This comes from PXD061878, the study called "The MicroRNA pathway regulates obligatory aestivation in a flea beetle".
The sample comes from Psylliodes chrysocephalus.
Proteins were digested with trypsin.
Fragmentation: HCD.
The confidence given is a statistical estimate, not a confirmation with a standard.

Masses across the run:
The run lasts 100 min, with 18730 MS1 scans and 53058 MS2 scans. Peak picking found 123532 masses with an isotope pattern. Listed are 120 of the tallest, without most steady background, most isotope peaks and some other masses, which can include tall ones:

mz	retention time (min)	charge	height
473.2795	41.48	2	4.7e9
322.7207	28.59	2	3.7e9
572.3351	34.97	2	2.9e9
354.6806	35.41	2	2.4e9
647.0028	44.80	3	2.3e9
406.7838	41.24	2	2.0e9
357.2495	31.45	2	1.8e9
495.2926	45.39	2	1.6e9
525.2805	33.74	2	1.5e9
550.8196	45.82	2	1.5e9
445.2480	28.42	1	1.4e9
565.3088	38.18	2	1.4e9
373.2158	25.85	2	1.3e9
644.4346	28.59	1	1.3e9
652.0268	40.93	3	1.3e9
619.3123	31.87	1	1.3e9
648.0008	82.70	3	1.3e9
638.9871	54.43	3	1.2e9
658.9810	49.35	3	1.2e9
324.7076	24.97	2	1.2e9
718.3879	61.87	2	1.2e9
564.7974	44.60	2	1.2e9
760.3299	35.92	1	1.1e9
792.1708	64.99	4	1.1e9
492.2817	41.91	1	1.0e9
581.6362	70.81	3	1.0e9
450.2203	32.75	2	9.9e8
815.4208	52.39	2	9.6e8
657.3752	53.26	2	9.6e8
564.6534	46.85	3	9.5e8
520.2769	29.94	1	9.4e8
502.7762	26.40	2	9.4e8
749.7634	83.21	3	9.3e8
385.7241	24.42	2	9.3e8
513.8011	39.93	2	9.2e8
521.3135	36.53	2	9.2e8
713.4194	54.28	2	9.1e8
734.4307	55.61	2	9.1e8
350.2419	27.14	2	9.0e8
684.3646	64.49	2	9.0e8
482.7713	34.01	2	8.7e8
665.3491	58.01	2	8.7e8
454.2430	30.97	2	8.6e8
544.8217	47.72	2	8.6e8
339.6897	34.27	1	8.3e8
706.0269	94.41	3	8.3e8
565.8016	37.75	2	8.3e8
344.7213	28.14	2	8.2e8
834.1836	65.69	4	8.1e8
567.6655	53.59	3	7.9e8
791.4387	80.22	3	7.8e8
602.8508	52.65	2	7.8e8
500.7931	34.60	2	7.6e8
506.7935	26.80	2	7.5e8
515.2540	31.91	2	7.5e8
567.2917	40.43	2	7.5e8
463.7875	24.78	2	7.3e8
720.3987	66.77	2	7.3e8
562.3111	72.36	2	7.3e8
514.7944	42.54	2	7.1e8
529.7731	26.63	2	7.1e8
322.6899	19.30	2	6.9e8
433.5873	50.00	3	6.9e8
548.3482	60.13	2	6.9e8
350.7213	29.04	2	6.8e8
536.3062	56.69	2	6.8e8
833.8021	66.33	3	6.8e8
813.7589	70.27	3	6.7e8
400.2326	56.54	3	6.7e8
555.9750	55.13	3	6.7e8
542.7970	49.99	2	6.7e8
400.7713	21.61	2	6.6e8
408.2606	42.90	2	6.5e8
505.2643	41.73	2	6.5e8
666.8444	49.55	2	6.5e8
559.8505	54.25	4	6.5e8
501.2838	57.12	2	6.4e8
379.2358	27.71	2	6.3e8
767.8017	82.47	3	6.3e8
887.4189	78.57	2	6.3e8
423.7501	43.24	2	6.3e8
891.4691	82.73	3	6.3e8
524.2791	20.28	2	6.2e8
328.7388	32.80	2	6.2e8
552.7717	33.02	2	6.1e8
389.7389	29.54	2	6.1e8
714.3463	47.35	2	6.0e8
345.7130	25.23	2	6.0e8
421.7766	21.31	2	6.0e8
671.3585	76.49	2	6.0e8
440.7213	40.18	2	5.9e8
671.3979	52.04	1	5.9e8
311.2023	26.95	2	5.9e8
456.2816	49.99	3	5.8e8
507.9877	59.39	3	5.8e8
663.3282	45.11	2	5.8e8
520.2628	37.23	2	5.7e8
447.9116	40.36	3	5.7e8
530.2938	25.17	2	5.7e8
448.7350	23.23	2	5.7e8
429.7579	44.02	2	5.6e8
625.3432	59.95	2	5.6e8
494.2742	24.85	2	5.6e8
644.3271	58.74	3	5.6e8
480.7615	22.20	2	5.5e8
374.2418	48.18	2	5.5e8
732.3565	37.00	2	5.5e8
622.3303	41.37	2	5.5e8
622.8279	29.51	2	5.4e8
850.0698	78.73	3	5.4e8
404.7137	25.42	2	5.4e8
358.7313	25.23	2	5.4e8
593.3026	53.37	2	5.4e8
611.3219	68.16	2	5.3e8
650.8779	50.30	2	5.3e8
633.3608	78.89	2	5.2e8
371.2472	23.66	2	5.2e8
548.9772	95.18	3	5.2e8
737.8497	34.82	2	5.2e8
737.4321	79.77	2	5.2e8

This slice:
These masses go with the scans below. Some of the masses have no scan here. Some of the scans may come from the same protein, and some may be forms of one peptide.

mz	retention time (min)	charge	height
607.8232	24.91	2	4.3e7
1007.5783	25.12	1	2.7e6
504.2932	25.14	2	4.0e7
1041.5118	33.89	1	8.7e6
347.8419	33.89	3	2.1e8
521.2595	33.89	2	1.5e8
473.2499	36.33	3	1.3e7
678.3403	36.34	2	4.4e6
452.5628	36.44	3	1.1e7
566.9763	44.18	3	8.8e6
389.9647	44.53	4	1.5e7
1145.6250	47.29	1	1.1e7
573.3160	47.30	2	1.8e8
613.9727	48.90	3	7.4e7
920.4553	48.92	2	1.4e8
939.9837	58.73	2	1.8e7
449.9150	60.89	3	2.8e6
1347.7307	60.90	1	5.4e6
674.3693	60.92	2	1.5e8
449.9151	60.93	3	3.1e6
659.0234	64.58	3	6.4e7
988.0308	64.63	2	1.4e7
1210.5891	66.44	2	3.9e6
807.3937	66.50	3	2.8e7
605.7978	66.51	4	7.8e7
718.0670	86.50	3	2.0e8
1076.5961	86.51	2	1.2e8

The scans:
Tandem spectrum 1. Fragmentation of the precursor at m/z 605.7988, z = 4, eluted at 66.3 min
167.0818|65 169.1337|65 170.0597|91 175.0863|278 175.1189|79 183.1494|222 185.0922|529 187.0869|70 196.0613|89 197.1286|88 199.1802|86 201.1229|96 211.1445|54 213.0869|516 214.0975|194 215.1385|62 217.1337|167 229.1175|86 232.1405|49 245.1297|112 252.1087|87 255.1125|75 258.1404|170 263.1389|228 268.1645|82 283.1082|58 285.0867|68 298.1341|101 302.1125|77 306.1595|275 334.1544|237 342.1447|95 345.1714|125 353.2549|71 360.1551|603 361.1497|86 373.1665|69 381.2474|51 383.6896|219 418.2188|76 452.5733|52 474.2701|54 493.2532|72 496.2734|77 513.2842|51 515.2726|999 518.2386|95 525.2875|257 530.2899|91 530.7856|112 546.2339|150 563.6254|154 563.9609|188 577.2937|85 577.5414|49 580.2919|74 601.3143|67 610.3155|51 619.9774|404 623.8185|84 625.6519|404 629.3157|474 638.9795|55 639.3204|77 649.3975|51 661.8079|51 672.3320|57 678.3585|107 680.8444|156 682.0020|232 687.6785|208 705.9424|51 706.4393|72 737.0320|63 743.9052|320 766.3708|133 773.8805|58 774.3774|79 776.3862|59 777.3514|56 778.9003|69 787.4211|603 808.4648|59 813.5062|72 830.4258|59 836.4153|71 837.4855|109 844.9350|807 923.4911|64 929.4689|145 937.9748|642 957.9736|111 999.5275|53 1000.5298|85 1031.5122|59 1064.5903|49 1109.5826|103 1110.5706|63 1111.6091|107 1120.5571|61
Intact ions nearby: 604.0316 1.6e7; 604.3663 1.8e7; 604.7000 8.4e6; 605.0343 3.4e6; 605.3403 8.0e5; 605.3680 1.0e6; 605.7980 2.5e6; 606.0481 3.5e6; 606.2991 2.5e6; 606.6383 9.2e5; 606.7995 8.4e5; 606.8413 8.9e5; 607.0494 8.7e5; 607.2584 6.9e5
Explained peaks:
175.1189 y1
232.1405 y2
418.2188 y3
515.2726 y4
258.1404 y4++
629.3157 y5
766.3708 y6
383.6896 y6++
1120.5571 y10
743.9052 y13++
496.2734 y13+++
787.4211 y14++
525.2875 y14+++
844.9350 y15++
563.6254 y15+++
937.9748 y16++
625.6519 y16+++
687.6785 y17+++
213.0869 b2
360.1551 b3
546.2339 b4
778.9003 y14-NH3++
836.4153 y15-NH3++
929.4689 y16-NH3++
342.1447 b3-H2O
185.0922 a2
518.2386 a4
183.1494 int. PL-CO
211.1445 int. PL
217.1337 int. PF-CO
245.1297 int. PF
252.1087 int. HN
302.1125 int. WD
306.1595 int. FW-CO
334.1544 int. FW
345.1714 int. WW-CO
373.1665 int. WW
563.9609 y15+++ isotope
Interpretation: DPFWWDSPLRPASVHNPWGR
Assignment confidence: very high, 99%
Close rivals: none found
From: Myofilin (PSYICH_LOCUS15409, A0A9P0D7X3)

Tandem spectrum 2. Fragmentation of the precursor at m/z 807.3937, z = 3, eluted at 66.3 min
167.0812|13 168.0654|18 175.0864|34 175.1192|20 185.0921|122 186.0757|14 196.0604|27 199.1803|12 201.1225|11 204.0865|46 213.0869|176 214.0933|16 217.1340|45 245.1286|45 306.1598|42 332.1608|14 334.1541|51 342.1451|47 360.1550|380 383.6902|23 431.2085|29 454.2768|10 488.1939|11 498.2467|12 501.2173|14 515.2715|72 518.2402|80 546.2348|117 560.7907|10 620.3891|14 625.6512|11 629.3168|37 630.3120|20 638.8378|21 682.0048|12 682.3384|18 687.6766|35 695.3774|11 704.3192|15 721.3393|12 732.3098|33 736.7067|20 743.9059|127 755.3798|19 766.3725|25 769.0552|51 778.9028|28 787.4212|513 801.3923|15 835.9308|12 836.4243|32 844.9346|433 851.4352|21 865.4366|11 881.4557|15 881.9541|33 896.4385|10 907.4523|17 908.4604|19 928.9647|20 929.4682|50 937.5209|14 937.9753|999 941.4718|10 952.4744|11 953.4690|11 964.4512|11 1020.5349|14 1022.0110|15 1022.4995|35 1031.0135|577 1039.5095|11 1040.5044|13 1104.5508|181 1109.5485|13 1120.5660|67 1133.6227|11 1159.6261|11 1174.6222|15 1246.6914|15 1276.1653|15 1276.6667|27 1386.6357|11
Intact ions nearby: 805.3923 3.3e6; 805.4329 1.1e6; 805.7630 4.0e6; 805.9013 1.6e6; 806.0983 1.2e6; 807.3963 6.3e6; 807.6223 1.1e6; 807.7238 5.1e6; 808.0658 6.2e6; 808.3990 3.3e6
The same neutral mass as scan 1, in a different charge state and at about the same time. Recurring here: that scan's y6, y6++, y10, y13++, y14++, y15++, y16++ and y17+++.
Explained peaks:
175.1192 y1
515.2715 y4
629.3168 y5
766.3725 y6
383.6902 y6++
865.4366 y7
952.4744 y8
1120.5660 y10
560.7907 y10++
1276.6667 y11
638.8378 y11++
695.3774 y12++
743.9059 y13++
787.4212 y14++
844.9346 y15++
937.9753 y16++
1031.0135 y17++
687.6766 y17+++
1104.5508 y18++
769.0552 y19+++
213.0869 b2
360.1550 b3
546.2348 b4
732.3098 b5
896.4385 b15++
498.2467 y4-NH3
778.9028 y14-NH3++
835.9308 y15-H2O++
836.4243 y15-NH3++
928.9647 y16-H2O++
929.4682 y16-NH3++
1022.0110 y17-H2O++
1022.4995 y17-NH3++
342.1451 b3-H2O
185.0921 a2
332.1608 a3
518.2402 a4
704.3192 a5
801.3923 parent-H2O+++
217.1340 int. PF-CO
245.1286 int. PF
306.1598 int. FW-CO
334.1541 int. FW
431.2085 int. PFW
454.2768 int. SPLR
488.1939 int. WWD
Interpretation: DPFWWDSPLRPASVHNPWGR
Assignment confidence: very high, 99%
Close rivals: none found
From: Myofilin (PSYICH_LOCUS15409, A0A9P0D7X3)

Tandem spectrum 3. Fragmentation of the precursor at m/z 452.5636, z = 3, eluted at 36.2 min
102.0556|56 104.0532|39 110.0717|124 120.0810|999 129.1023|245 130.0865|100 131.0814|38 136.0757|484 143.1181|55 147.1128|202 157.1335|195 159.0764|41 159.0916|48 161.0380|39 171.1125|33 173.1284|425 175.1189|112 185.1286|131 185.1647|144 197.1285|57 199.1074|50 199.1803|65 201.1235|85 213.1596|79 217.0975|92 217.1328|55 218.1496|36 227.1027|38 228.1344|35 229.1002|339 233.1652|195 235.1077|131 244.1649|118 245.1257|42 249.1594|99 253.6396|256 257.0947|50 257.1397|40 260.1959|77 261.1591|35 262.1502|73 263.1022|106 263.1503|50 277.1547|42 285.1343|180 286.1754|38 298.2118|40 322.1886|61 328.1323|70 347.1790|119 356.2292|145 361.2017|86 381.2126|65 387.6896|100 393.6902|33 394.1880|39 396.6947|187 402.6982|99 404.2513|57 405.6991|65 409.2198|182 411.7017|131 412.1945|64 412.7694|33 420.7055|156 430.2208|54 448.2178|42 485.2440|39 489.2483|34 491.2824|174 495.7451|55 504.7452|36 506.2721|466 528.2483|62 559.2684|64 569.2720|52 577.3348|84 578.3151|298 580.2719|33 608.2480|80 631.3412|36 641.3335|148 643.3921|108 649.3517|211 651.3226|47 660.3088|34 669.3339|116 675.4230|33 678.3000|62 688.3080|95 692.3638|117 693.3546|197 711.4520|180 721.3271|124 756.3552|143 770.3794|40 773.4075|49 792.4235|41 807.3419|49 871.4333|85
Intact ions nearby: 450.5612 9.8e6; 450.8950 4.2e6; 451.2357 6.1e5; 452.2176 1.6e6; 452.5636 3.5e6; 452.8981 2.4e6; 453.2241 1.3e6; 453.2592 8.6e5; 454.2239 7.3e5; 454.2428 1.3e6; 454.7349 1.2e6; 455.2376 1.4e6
Explained peaks:
175.1189 y1
262.1502 y2
409.2198 y3
506.2721 y4
253.6396 y4++
669.3339 y5
770.3794 y6
871.4333 y7
504.7452 y8++
201.1235 b2
485.2440 b4
245.1257 y2-NH3
489.2483 y4-NH3
651.3226 y5-H2O
495.7451 y8-H2O++
569.2720 y9-H2O++
173.1284 a2
110.0717 immonium H
120.0810 immonium F
136.0757 immonium Y
Interpretation: SIFHTTYPFSR
Assignment confidence: very high, 99%
Close rivals: none found
From: Myofilin (PSYICH_LOCUS15409, A0A9P0D7X3)

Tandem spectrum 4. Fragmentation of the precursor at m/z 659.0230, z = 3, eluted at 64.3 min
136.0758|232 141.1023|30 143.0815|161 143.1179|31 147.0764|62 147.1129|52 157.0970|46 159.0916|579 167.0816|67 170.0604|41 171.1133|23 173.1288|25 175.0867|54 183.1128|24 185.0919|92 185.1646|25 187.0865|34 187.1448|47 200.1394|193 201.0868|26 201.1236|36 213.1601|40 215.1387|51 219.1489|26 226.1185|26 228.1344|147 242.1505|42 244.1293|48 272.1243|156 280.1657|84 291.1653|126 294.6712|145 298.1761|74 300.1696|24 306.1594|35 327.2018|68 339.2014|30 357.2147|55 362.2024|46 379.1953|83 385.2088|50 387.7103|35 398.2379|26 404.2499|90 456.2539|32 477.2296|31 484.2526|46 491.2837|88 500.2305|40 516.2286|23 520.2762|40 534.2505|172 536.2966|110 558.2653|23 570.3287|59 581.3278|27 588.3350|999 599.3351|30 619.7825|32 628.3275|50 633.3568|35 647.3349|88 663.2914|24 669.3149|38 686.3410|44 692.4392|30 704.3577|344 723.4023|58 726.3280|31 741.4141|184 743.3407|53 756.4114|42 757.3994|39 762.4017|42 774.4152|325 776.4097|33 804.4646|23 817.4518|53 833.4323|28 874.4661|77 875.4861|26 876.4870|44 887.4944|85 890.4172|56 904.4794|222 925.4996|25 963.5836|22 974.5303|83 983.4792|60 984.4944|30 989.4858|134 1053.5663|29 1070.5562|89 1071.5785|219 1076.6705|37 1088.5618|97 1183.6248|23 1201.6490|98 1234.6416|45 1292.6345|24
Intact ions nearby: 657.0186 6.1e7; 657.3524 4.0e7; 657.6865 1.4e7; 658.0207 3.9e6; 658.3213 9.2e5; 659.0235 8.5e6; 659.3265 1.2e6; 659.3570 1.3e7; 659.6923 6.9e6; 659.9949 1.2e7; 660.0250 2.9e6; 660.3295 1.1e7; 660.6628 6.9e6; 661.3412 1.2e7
Explained peaks:
147.1129 y1
291.1653 y3
404.2499 y4
491.2837 y5
588.3350 y6
294.6712 y6++
774.4152 y7
387.7103 y7++
887.4944 y8
974.5303 y9
1071.5785 y10
536.2966 y10++
1234.6416 y11
143.0815 b2
272.1243 b3
385.2088 b4
500.2305 b5
628.3275 b6
741.4141 b7
904.4794 b8
1088.5618 b10
1201.6490 b11
570.3287 y6-H2O
756.4114 y7-H2O
379.1953 y7-NH3++
1053.5663 y10-H2O
306.1594 b6-NH3++
723.4023 b7-H2O
362.2024 b7-H2O++
984.4944 b9-NH3
1070.5562 b10-H2O
1183.6248 b11-H2O
244.1293 a3
357.2147 a4
876.4870 a8
143.1179 int. IG-CO
157.0970 int. PS-CO
167.0816 int. PS-H2O
171.1133 int. IG
173.1288 int. SL-CO
183.1128 int. SL-H2O
185.0919 int. PS
201.0868 int. AE
201.1236 int. SL
280.1657 int. PSL-H2O
298.1761 int. PSL
300.1696 int. LW
484.2526 int. PSLW
520.2762 int. DKLY
136.0758 immonium Y
159.0916 immonium W
Interpretation: AAELDKLYPSLWPSIGSK
Assignment confidence: very high, 99%
Close rivals: none found
From: Myofilin (PSYICH_LOCUS15409, A0A9P0D7X3)

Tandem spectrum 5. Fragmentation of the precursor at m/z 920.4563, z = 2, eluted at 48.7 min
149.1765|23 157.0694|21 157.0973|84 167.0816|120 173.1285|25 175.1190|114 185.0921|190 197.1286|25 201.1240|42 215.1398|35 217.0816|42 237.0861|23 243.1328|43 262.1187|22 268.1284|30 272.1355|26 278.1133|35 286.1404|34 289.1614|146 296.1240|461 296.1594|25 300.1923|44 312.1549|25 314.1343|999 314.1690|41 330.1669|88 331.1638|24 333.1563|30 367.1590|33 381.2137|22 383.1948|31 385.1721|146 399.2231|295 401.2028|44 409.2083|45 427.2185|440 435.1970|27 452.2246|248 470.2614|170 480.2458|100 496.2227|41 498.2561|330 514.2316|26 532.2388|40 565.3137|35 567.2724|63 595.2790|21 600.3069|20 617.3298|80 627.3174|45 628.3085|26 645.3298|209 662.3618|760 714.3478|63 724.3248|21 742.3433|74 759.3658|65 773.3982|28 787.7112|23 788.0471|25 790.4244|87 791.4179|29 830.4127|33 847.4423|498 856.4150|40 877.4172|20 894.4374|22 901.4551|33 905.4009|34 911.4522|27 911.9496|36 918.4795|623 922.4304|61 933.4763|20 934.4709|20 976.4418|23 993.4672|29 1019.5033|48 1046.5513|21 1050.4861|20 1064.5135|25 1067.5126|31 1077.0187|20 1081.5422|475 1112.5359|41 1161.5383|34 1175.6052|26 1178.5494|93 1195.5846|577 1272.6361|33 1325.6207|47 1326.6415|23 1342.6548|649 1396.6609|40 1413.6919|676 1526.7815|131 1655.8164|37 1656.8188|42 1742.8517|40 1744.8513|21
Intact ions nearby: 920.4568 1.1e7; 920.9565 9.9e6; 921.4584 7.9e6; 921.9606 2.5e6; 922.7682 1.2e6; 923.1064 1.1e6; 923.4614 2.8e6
Explained peaks:
175.1190 y1
289.1614 y2
452.2246 y3
565.3137 y4
662.3618 y5
790.4244 y6
847.4423 y7
918.4795 y8
1081.5422 y9
1195.5846 y10
1342.6548 y11
1413.6919 y12
1526.7815 y13
1655.8164 y14
1742.8517 y15
185.0921 b2
314.1343 b3
427.2185 b4
498.2561 b5
645.3298 b6
759.3658 b7
922.4304 b8
993.4672 b9
1050.4861 b10
1178.5494 b11
272.1355 y2-NH3
435.1970 y3-NH3
773.3982 y6-NH3
830.4127 y7-NH3
901.4551 y8-NH3
1064.5135 y9-NH3
1325.6207 y11-NH3
1396.6609 y12-NH3
167.0816 b2-H2O
296.1240 b3-H2O
409.2083 b4-H2O
480.2458 b5-H2O
627.3174 b6-H2O
742.3433 b7-NH3
905.4009 b8-NH3
976.4418 b9-NH3
157.0973 a2
286.1404 a3
399.2231 a4
470.2614 a5
617.3298 a6
894.4374 a8
911.4522 parent-H2O++
911.9496 parent-NH3++
215.1398 int. EI-CO
217.0816 int. SE
243.1328 int. EI
262.1187 int. FN
278.1133 int. NY
296.1594 int. EIA-H2O
312.1549 int. SEI-H2O
314.1690 int. EIA
330.1669 int. SEI
333.1563 int. AFN
401.2028 int. SEIA
496.2227 int. AFNY
1656.8188 y14 isotope
Interpretation: PSEIAFNYAGQPIYNR
Assignment confidence: very high, 99%
Close rivals: none found
From: Myofilin (PSYICH_LOCUS15409, A0A9P0D7X3)

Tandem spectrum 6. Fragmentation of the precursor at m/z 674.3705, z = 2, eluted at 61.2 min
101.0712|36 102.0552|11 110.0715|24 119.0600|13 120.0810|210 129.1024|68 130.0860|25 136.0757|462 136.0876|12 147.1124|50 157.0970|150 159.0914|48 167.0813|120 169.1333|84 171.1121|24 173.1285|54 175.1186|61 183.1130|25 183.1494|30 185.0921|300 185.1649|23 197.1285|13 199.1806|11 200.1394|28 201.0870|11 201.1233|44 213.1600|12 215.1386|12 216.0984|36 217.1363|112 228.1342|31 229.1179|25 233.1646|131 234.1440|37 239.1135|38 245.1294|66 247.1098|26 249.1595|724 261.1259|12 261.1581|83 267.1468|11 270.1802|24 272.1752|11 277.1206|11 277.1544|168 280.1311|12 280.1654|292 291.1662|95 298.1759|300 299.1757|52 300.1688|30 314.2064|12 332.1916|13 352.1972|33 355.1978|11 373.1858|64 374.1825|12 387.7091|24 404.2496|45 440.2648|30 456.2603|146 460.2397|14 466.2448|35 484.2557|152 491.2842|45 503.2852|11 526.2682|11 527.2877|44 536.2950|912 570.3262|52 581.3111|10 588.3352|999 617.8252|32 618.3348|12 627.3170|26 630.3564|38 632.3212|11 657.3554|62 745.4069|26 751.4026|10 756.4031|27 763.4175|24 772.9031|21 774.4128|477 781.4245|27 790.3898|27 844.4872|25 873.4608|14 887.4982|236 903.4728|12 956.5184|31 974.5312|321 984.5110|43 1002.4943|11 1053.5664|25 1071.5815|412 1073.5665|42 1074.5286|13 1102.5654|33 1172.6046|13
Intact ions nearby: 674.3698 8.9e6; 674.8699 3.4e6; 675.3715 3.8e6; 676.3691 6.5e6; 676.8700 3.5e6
Against scan 4, this peptide measures about 627.32 Da lighter. Shared peaks include that scan's y5, y6, y7, y7++, y8, y9, y10 and y10++. Moved by the same mass: scan 4's b8 to 277.1544 (b2 here).
Explained peaks:
147.1124 y1
234.1440 y2
291.1662 y3
404.2496 y4
491.2842 y5
588.3352 y6
774.4128 y7
387.7091 y7++
887.4982 y8
974.5312 y9
1071.5815 y10
536.2950 y10++
617.8252 y11++
277.1544 b2
129.1024 y1-H2O
130.0860 y1-NH3
570.3262 y6-H2O
756.4031 y7-H2O
956.5184 y9-H2O
1053.5664 y10-H2O
527.2877 y10-H2O++
249.1595 a2
157.0970 int. PS-CO
167.0813 int. PS-H2O
171.1121 int. IG
173.1285 int. SL-CO
183.1130 int. SL-H2O
185.0921 int. PS
201.1233 int. SL
272.1752 int. LW-CO
280.1654 int. PSL-H2O
298.1759 int. PSL
300.1688 int. LW
355.1978 int. PSIG
484.2557 int. PSLW
581.3111 int. PSLWP
136.0757 immonium Y
159.0914 immonium W
Interpretation: LYPSLWPSIGSK
Assignment confidence: very high, 99%
Close rivals: none found
From: Myofilin (PSYICH_LOCUS15409, A0A9P0D7X3)

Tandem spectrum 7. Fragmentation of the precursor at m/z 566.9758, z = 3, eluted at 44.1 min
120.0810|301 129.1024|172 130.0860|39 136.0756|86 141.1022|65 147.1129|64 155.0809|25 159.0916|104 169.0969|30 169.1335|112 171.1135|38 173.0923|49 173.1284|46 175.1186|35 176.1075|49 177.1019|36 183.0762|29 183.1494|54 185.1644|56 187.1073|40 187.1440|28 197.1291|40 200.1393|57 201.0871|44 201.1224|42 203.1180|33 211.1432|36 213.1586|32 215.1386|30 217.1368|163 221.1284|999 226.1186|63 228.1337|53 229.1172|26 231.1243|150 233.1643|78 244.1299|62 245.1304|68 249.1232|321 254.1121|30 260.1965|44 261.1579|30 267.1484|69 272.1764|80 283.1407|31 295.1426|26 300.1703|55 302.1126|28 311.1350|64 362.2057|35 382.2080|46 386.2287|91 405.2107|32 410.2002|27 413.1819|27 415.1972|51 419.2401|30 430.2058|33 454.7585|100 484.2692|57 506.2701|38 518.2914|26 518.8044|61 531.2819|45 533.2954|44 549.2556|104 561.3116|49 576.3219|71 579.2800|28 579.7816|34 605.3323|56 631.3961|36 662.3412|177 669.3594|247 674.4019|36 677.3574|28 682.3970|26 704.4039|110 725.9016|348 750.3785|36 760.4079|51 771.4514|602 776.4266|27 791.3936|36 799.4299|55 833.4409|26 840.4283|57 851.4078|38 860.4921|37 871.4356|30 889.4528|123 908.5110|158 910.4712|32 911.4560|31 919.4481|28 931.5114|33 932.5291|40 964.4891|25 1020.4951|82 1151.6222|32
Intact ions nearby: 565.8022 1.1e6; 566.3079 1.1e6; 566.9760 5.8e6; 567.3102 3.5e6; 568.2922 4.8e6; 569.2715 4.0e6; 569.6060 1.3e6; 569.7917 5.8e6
Explained peaks:
405.2107 y4
561.3116 y5
674.4019 y6
771.4514 y7
386.2287 y7++
908.5110 y8
454.7585 y8++
518.8044 y9++
1151.6222 y10
576.3219 y10++
669.3594 y11++
725.9016 y12++
484.2692 y12+++
799.4299 y13++
533.2954 y13+++
249.1232 b2
362.2057 b3
791.3936 b6
910.4712 b7-H2O
911.4560 b7-NH3
221.1284 a2
183.1494 int. PI-CO
211.1432 int. PI
233.1643 int. FL-CO
244.1299 int. DK
245.1304 int. PF
261.1579 int. FL
272.1764 int. LW-CO
300.1703 int. LW
302.1126 int. WD
415.1972 int. LWD
430.2058 int. WDK
120.0810 immonium F
159.0916 immonium W
Interpretation: TFLWDKHPIRPFAA
Assignment confidence: very high, 99%
Close rivals: none found
From: Myofilin (PSYICH_LOCUS15409, A0A9P0D7X3)

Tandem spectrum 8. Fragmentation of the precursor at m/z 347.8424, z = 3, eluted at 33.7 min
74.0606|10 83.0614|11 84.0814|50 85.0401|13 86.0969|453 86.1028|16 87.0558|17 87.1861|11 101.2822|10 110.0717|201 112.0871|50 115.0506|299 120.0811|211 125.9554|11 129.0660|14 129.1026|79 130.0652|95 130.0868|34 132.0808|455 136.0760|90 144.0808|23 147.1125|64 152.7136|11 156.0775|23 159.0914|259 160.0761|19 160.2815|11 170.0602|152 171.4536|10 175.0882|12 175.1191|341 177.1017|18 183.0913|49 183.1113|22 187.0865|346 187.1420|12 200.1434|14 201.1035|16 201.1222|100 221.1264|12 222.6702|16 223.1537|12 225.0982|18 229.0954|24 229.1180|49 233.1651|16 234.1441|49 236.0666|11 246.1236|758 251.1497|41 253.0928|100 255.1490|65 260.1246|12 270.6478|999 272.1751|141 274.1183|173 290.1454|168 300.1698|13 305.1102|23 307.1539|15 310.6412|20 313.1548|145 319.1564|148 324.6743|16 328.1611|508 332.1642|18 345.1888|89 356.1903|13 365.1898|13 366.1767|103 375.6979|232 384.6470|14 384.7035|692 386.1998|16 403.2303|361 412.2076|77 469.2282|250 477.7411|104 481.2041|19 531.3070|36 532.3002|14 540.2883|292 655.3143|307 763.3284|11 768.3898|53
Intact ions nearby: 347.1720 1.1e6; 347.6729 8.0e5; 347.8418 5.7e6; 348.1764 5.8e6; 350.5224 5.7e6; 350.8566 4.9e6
Explained peaks:
175.1191 y1
290.1454 y2
403.2303 y3
540.2883 y4
270.6478 y4++
655.3143 y5
328.1611 y5++
384.7035 y6++
477.7411 y7++
274.1183 b2
386.1998 y3-NH3
319.1564 y5-H2O++
375.6979 y6-H2O++
469.2282 y7-NH3++
246.1236 a2
201.1222 int. LD-CO
223.1537 int. HL-CO
225.0982 int. DH-CO
229.1180 int. LD
251.1497 int. HL
253.0928 int. DH
272.1751 int. WL-CO
300.1698 int. WL
366.1767 int. LDH
481.2041 int. DHLD
86.0969 immonium L/I
110.0717 immonium H
112.0871 immonium R-NH3
159.0914 immonium W
Interpretation: SWLDHLDR
Assignment confidence: very high, 99%
Close rivals: none found
From: Myofilin (PSYICH_LOCUS15409, A0A9P0D7X3)

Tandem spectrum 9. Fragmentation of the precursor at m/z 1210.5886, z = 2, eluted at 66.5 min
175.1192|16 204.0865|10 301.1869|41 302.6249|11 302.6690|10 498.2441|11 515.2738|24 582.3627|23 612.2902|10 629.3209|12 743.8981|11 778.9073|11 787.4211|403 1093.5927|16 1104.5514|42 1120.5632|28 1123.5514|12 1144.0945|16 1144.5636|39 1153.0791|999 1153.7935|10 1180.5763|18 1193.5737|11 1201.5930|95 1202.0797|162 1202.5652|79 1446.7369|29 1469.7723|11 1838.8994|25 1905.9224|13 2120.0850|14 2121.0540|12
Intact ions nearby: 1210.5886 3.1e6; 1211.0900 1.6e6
The same neutral mass as scan 2, at another charge and at about the same time. The peaks in common include that scan's y1, y4, y5, y10, y13++, y14++ and y18++.
Explained peaks:
175.1192 y1
515.2738 y4
629.3209 y5
1120.5632 y10
743.8981 y13++
787.4211 y14++
1104.5514 y18++
1153.0791 y19++
1905.9224 b16
1123.5514 b19++
498.2441 y4-NH3
612.2902 y5-NH3
1469.7723 y13-NH3
778.9073 y14-NH3++
1144.5636 y19-NH3++
1201.5930 parent-H2O++
1202.0797 parent-NH3++
Interpretation: DPFWWDSPLRPASVHNPWGR
Assignment confidence: high, 90%
Close rivals: none found
From: Myofilin (PSYICH_LOCUS15409, A0A9P0D7X3)

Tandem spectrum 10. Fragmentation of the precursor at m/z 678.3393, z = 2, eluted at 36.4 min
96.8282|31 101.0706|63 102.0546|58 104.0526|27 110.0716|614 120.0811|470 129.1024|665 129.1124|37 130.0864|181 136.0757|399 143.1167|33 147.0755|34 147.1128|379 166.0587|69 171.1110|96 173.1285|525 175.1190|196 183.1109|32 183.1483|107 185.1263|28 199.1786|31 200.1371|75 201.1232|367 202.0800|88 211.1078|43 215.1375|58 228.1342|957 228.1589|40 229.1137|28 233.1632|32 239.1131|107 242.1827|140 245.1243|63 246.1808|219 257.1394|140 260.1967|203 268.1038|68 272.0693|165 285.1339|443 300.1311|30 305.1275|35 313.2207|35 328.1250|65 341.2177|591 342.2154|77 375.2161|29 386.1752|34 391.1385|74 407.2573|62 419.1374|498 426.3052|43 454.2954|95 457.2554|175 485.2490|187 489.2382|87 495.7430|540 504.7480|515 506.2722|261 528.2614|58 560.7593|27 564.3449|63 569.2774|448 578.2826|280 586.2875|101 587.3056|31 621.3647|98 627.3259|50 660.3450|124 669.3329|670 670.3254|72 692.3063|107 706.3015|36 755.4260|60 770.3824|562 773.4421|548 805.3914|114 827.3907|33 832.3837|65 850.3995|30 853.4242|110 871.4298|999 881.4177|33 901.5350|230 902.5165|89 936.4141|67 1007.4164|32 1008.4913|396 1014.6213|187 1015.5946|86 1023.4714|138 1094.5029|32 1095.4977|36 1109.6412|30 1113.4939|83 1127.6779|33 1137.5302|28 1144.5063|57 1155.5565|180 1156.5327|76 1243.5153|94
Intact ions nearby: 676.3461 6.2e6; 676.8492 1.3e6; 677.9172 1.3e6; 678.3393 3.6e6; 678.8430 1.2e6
The same neutral mass as scan 3, in a different charge state and at about the same time. Shared peaks include that scan's b2, b4, y1, y4, y5, y6, y7 and y8++.
Explained peaks:
175.1190 y1
506.2722 y4
669.3329 y5
770.3824 y6
871.4298 y7
1008.4913 y8
504.7480 y8++
1155.5565 y9
578.2826 y9++
201.1232 b2
485.2490 b4
245.1243 y2-NH3
853.4242 y7-H2O
495.7430 y8-H2O++
569.2774 y9-H2O++
183.1109 b2-H2O
173.1285 a2
457.2554 a4
239.1131 int. HT
257.1394 int. FH-CO
285.1339 int. FH
110.0716 immonium H
120.0811 immonium F
129.1124 immonium R
136.0757 immonium Y
Interpretation: SIFHTTYPFSR
Assignment confidence: very high, 99%
Close rivals: none found
From: Myofilin (PSYICH_LOCUS15409, A0A9P0D7X3)

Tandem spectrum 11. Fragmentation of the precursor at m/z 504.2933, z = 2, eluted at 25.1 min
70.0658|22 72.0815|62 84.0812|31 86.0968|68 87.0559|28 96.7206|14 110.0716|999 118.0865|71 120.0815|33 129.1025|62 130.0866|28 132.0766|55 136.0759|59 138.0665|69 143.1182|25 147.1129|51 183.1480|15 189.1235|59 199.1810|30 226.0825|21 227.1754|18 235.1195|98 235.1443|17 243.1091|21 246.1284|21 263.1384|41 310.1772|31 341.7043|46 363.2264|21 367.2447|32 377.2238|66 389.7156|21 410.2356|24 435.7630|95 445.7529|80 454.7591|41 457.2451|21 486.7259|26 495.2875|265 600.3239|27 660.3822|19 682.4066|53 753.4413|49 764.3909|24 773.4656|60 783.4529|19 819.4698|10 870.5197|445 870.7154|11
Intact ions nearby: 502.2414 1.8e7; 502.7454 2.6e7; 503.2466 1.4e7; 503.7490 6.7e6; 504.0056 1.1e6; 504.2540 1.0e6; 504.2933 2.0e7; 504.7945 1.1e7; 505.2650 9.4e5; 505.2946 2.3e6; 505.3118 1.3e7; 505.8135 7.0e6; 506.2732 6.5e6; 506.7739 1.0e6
Explained peaks:
118.0865 y1
189.1235 y2
660.3822 y6
773.4656 y7
870.5197 y8
435.7630 y8++
235.1195 b2
819.4698 b7
410.2356 b7++
445.7529 b8++
495.2875 parent-H2O++
367.2447 int. PIR
682.4066 int. PIRPFA
70.0658 immonium P
72.0815 immonium V
86.0968 immonium L/I
110.0716 immonium H
120.0815 immonium F
Interpretation: HPIRPFAAV
Assignment confidence: high, 95%
Close rivals: none found
From: Myofilin (PSYICH_LOCUS15409, A0A9P0D7X3)

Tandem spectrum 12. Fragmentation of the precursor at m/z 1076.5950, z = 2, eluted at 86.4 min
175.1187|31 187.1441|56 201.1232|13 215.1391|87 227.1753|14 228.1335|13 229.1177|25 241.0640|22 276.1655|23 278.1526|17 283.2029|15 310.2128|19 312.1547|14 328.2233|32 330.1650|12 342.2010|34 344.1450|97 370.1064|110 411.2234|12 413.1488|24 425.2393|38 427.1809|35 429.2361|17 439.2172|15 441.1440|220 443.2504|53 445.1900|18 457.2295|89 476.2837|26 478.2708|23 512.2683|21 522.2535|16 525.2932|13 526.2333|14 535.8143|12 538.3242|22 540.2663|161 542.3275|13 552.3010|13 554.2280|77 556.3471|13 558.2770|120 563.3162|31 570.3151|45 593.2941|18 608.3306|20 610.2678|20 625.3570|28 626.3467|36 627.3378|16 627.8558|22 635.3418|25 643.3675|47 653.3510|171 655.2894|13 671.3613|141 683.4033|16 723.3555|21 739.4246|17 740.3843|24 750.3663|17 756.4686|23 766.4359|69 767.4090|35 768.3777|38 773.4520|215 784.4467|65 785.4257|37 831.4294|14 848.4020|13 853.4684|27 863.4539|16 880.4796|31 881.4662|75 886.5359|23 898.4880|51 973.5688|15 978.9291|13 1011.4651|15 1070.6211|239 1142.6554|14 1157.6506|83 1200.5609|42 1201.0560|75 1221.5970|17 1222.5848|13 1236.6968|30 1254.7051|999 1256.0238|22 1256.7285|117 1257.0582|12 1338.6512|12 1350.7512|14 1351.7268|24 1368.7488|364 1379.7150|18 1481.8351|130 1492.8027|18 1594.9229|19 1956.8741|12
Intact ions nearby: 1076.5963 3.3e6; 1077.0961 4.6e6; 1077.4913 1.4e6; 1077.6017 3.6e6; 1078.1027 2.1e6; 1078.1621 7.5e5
Explained peaks:
175.1187 y1
276.1655 y2
476.2837 y4
563.3162 y5
773.4520 y7
886.5359 y8
973.5688 y9
1070.6211 y10
535.8143 y10++
1157.6506 y11
1254.7051 y12
627.8558 y12++
1368.7488 y13
1481.8351 y14
1594.9229 y15
215.1391 b2
328.2233 b3
443.2504 b4
558.2770 b5
671.3613 b6
784.4467 b7
898.4880 b8
1236.6968 y12-H2O
1351.7268 y13-NH3
310.2128 b3-H2O
425.2393 b4-H2O
540.2663 b5-H2O
653.3510 b6-H2O
766.4359 b7-H2O
880.4796 b8-H2O
881.4662 b8-NH3
187.1441 a2
643.3675 a6
201.1232 int. SL
227.1753 int. LL
228.1335 int. LN
229.1177 int. LD
342.2010 int. LLD
344.1450 int. LDD
457.2295 int. LLDD
Interpretation: TLLDDLLNPSPSLPLSSITR
Assignment confidence: very high, 99%
Close rivals: none found
From: Myofilin (PSYICH_LOCUS15409, A0A9P0D7X3)

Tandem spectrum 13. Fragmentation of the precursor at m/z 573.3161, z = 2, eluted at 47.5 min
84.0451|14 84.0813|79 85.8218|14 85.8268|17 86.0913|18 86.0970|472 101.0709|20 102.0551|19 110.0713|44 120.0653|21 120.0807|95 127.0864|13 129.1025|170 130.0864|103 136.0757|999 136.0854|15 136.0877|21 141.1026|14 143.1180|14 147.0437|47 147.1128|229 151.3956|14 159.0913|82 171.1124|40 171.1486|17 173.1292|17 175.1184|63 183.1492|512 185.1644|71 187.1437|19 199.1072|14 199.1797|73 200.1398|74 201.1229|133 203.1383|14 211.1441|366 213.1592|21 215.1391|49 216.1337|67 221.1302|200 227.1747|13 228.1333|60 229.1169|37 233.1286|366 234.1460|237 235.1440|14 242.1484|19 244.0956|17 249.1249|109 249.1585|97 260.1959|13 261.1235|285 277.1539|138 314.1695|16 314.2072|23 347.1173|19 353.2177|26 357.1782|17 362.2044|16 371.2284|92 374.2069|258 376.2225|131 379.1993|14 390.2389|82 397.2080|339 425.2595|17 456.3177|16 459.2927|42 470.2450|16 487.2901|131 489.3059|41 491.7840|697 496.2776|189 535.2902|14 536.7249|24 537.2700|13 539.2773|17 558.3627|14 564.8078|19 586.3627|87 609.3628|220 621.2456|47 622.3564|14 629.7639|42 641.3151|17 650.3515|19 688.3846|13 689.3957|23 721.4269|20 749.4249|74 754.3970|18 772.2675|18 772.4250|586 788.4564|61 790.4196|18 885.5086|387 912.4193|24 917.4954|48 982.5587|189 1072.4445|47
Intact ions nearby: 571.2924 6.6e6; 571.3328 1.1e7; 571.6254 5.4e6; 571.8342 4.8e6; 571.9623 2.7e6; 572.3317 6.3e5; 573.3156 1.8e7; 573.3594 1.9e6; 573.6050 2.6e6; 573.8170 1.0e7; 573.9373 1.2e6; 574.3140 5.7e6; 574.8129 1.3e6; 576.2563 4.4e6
Explained peaks:
147.1128 y1
234.1460 y2
397.2080 y3
496.2776 y4
609.3628 y5
772.4250 y6
885.5086 y7
982.5587 y8
491.7840 y8++
261.1235 b2
374.2069 b3
537.2700 b4
650.3515 b5
749.4249 b6
129.1025 y1-H2O
130.0864 y1-NH3
216.1337 y2-H2O
379.1993 y3-H2O
233.1286 a2
622.3564 a5
721.4269 a6
564.8078 parent-NH3++
183.1492 int. PL-CO
185.1644 int. LV-CO
211.1441 int. PL
213.1592 int. LV
249.1585 int. LY-CO
277.1539 int. LY
376.2225 int. YLV
390.2389 int. LYL
487.2901 int. PLYL
489.3059 int. LYLV
586.3627 int. PLYLV
84.0813 immonium K-NH3
86.0970 immonium L/I
136.0757 immonium Y
Interpretation: YPLYLVYSK
Assignment confidence: very high, 99%
Close rivals: none found
From: Myofilin (PSYICH_LOCUS15409, A0A9P0D7X3)

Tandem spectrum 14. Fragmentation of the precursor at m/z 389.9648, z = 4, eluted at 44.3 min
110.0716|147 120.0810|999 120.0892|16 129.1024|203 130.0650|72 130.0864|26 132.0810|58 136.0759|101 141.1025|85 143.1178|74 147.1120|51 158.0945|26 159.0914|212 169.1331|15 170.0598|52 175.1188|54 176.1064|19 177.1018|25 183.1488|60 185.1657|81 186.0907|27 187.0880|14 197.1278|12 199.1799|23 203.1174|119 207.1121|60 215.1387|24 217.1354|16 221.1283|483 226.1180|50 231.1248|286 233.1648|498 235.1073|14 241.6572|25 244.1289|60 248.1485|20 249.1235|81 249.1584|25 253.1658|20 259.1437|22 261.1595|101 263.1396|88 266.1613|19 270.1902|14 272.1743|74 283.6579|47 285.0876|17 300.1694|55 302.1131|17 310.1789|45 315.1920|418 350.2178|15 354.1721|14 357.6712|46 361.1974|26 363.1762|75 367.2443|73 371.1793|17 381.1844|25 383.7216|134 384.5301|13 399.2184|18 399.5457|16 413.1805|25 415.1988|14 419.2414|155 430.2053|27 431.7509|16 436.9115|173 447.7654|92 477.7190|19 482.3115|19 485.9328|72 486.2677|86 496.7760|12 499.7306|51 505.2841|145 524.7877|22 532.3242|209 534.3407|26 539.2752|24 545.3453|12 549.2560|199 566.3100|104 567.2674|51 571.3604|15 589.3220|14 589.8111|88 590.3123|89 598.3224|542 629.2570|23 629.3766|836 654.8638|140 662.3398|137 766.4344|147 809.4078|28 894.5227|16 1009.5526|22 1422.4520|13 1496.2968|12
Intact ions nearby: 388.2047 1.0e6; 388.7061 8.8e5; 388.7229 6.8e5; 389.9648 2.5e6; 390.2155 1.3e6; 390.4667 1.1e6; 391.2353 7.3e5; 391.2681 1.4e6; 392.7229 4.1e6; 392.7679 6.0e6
Relative to scan 7, this peptide measures about 142.08 Da lighter. Recurring here: scan 7's b2. Shifted by that mass, divided by the ion's charge: that scan's y4 to 263.1396 (y2 here), y5 to 419.2414 (y3 here), y6 to 532.3242 (y4 here), y7 to 629.3766 (y5 here), y7++ to 315.1920 (y5++ here).
Explained peaks:
263.1396 y2
419.2414 y3
532.3242 y4
629.3766 y5
315.1920 y5++
766.4344 y6
383.7216 y6++
894.5227 y7
447.7654 y7++
1009.5526 y8
505.2841 y8++
598.3224 y9++
399.2184 y9+++
654.8638 y10++
436.9115 y10+++
485.9328 y11+++
249.1235 b2
589.3220 y9-H2O++
589.8111 y9-NH3++
221.1283 a2
233.1648 int. FL-CO
244.1289 int. DK
261.1595 int. FL
266.1613 int. KH
270.1902 int. IR
272.1743 int. LW-CO
300.1694 int. LW
302.1131 int. WD
367.2443 int. PIR
415.1988 int. LWD
430.2053 int. WDK
567.2674 int. WDKH
110.0716 immonium H
120.0810 immonium F
159.0914 immonium W
486.2677 y11+++ isotope
590.3123 y9-NH3++ isotope
Interpretation: TFLWDKHPIRPF
Assignment confidence: very high, 99%
Close rivals: none found
From: Myofilin (PSYICH_LOCUS15409, A0A9P0D7X3)

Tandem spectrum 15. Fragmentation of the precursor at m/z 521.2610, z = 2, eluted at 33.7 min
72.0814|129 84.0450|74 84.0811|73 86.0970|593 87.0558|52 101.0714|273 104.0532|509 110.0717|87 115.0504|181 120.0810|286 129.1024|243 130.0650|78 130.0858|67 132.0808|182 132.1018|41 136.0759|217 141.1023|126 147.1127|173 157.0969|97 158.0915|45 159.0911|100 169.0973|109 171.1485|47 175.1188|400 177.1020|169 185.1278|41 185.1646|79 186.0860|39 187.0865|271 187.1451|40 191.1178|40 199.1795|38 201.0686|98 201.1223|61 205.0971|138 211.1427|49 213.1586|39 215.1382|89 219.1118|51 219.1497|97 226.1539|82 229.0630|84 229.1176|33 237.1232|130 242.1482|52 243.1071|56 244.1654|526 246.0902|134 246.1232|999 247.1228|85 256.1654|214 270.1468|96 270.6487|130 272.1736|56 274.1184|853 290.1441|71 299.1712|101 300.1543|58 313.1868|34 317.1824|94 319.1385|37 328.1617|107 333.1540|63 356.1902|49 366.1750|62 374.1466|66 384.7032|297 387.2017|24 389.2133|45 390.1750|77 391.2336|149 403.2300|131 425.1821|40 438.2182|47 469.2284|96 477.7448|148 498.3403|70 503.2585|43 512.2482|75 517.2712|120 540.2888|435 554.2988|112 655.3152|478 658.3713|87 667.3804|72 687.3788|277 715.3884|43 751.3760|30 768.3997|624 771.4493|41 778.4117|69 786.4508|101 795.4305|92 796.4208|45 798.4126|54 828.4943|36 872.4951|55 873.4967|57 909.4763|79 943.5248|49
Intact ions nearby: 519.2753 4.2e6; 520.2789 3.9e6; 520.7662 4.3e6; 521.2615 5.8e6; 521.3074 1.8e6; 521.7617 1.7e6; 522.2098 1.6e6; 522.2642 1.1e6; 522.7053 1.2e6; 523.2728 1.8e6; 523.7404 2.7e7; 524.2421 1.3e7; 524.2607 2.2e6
The same neutral mass as scan 8, in a different charge state and at about the same time. Recurring here: scan 8's y2, y3, y4, y4++, y5, y5++, y6++ and y7++.
Explained peaks:
175.1188 y1
290.1441 y2
403.2300 y3
540.2888 y4
270.6487 y4++
655.3152 y5
328.1617 y5++
768.3997 y6
384.7032 y6++
477.7448 y7++
274.1184 b2
387.2017 b3
158.0915 y1-NH3
751.3760 y6-NH3
469.2284 y7-NH3++
246.1232 a2
512.2482 parent-H2O++
201.1223 int. LD-CO
229.1176 int. LD
366.1750 int. LDH
86.0970 immonium L/I
110.0717 immonium H
159.0911 immonium W
Interpretation: SWLDHLDR
Assignment confidence: very high, 99%
Close rivals: none found
From: Myofilin (PSYICH_LOCUS15409, A0A9P0D7X3)

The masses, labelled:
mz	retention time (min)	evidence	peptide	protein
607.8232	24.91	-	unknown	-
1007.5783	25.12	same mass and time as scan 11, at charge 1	HPIRPFAAV	Myofilin (A0A9P0D7X3)
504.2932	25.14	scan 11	HPIRPFAAV	Myofilin (A0A9P0D7X3)
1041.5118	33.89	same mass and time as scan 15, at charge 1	SWLDHLDR	Myofilin (A0A9P0D7X3)
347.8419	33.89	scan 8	SWLDHLDR	Myofilin (A0A9P0D7X3)
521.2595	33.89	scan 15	SWLDHLDR	Myofilin (A0A9P0D7X3)
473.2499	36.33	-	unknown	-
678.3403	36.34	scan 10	SIFHTTYPFSR	Myofilin (A0A9P0D7X3)
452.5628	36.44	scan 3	SIFHTTYPFSR	Myofilin (A0A9P0D7X3)
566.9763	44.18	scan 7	TFLWDKHPIRPFAA	Myofilin (A0A9P0D7X3)
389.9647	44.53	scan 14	TFLWDKHPIRPF	Myofilin (A0A9P0D7X3)
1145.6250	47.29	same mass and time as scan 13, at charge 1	YPLYLVYSK	Myofilin (A0A9P0D7X3)
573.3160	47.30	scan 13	YPLYLVYSK	Myofilin (A0A9P0D7X3)
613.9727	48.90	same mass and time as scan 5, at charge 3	PSEIAFNYAGQPIYNR	Myofilin (A0A9P0D7X3)
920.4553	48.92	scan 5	PSEIAFNYAGQPIYNR	Myofilin (A0A9P0D7X3)
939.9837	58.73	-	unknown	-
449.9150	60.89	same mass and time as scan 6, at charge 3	LYPSLWPSIGSK	Myofilin (A0A9P0D7X3)
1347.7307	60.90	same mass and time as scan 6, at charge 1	LYPSLWPSIGSK	Myofilin (A0A9P0D7X3)
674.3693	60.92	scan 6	LYPSLWPSIGSK	Myofilin (A0A9P0D7X3)
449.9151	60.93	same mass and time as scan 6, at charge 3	LYPSLWPSIGSK	Myofilin (A0A9P0D7X3)
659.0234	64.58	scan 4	AAELDKLYPSLWPSIGSK	Myofilin (A0A9P0D7X3)
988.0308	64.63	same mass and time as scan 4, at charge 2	AAELDKLYPSLWPSIGSK	Myofilin (A0A9P0D7X3)
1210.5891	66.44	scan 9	DPFWWDSPLRPASVHNPWGR	Myofilin (A0A9P0D7X3)
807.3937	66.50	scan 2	DPFWWDSPLRPASVHNPWGR	Myofilin (A0A9P0D7X3)
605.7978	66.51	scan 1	DPFWWDSPLRPASVHNPWGR	Myofilin (A0A9P0D7X3)
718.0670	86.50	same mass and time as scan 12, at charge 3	TLLDDLLNPSPSLPLSSITR	Myofilin (A0A9P0D7X3)
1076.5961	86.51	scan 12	TLLDDLLNPSPSLPLSSITR	Myofilin (A0A9P0D7X3)

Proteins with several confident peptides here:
- Scans 1, 2, 3, 4, 5, 6, 7, 8, 9, 10, 11, 12, 13, 14 and 15: 11 peptides of Myofilin (PSYICH_LOCUS15409, A0A9P0D7X3). These scans cover residues 147-166, 180-205, 220-235, 243-282 and 298-312 of its 313 residues.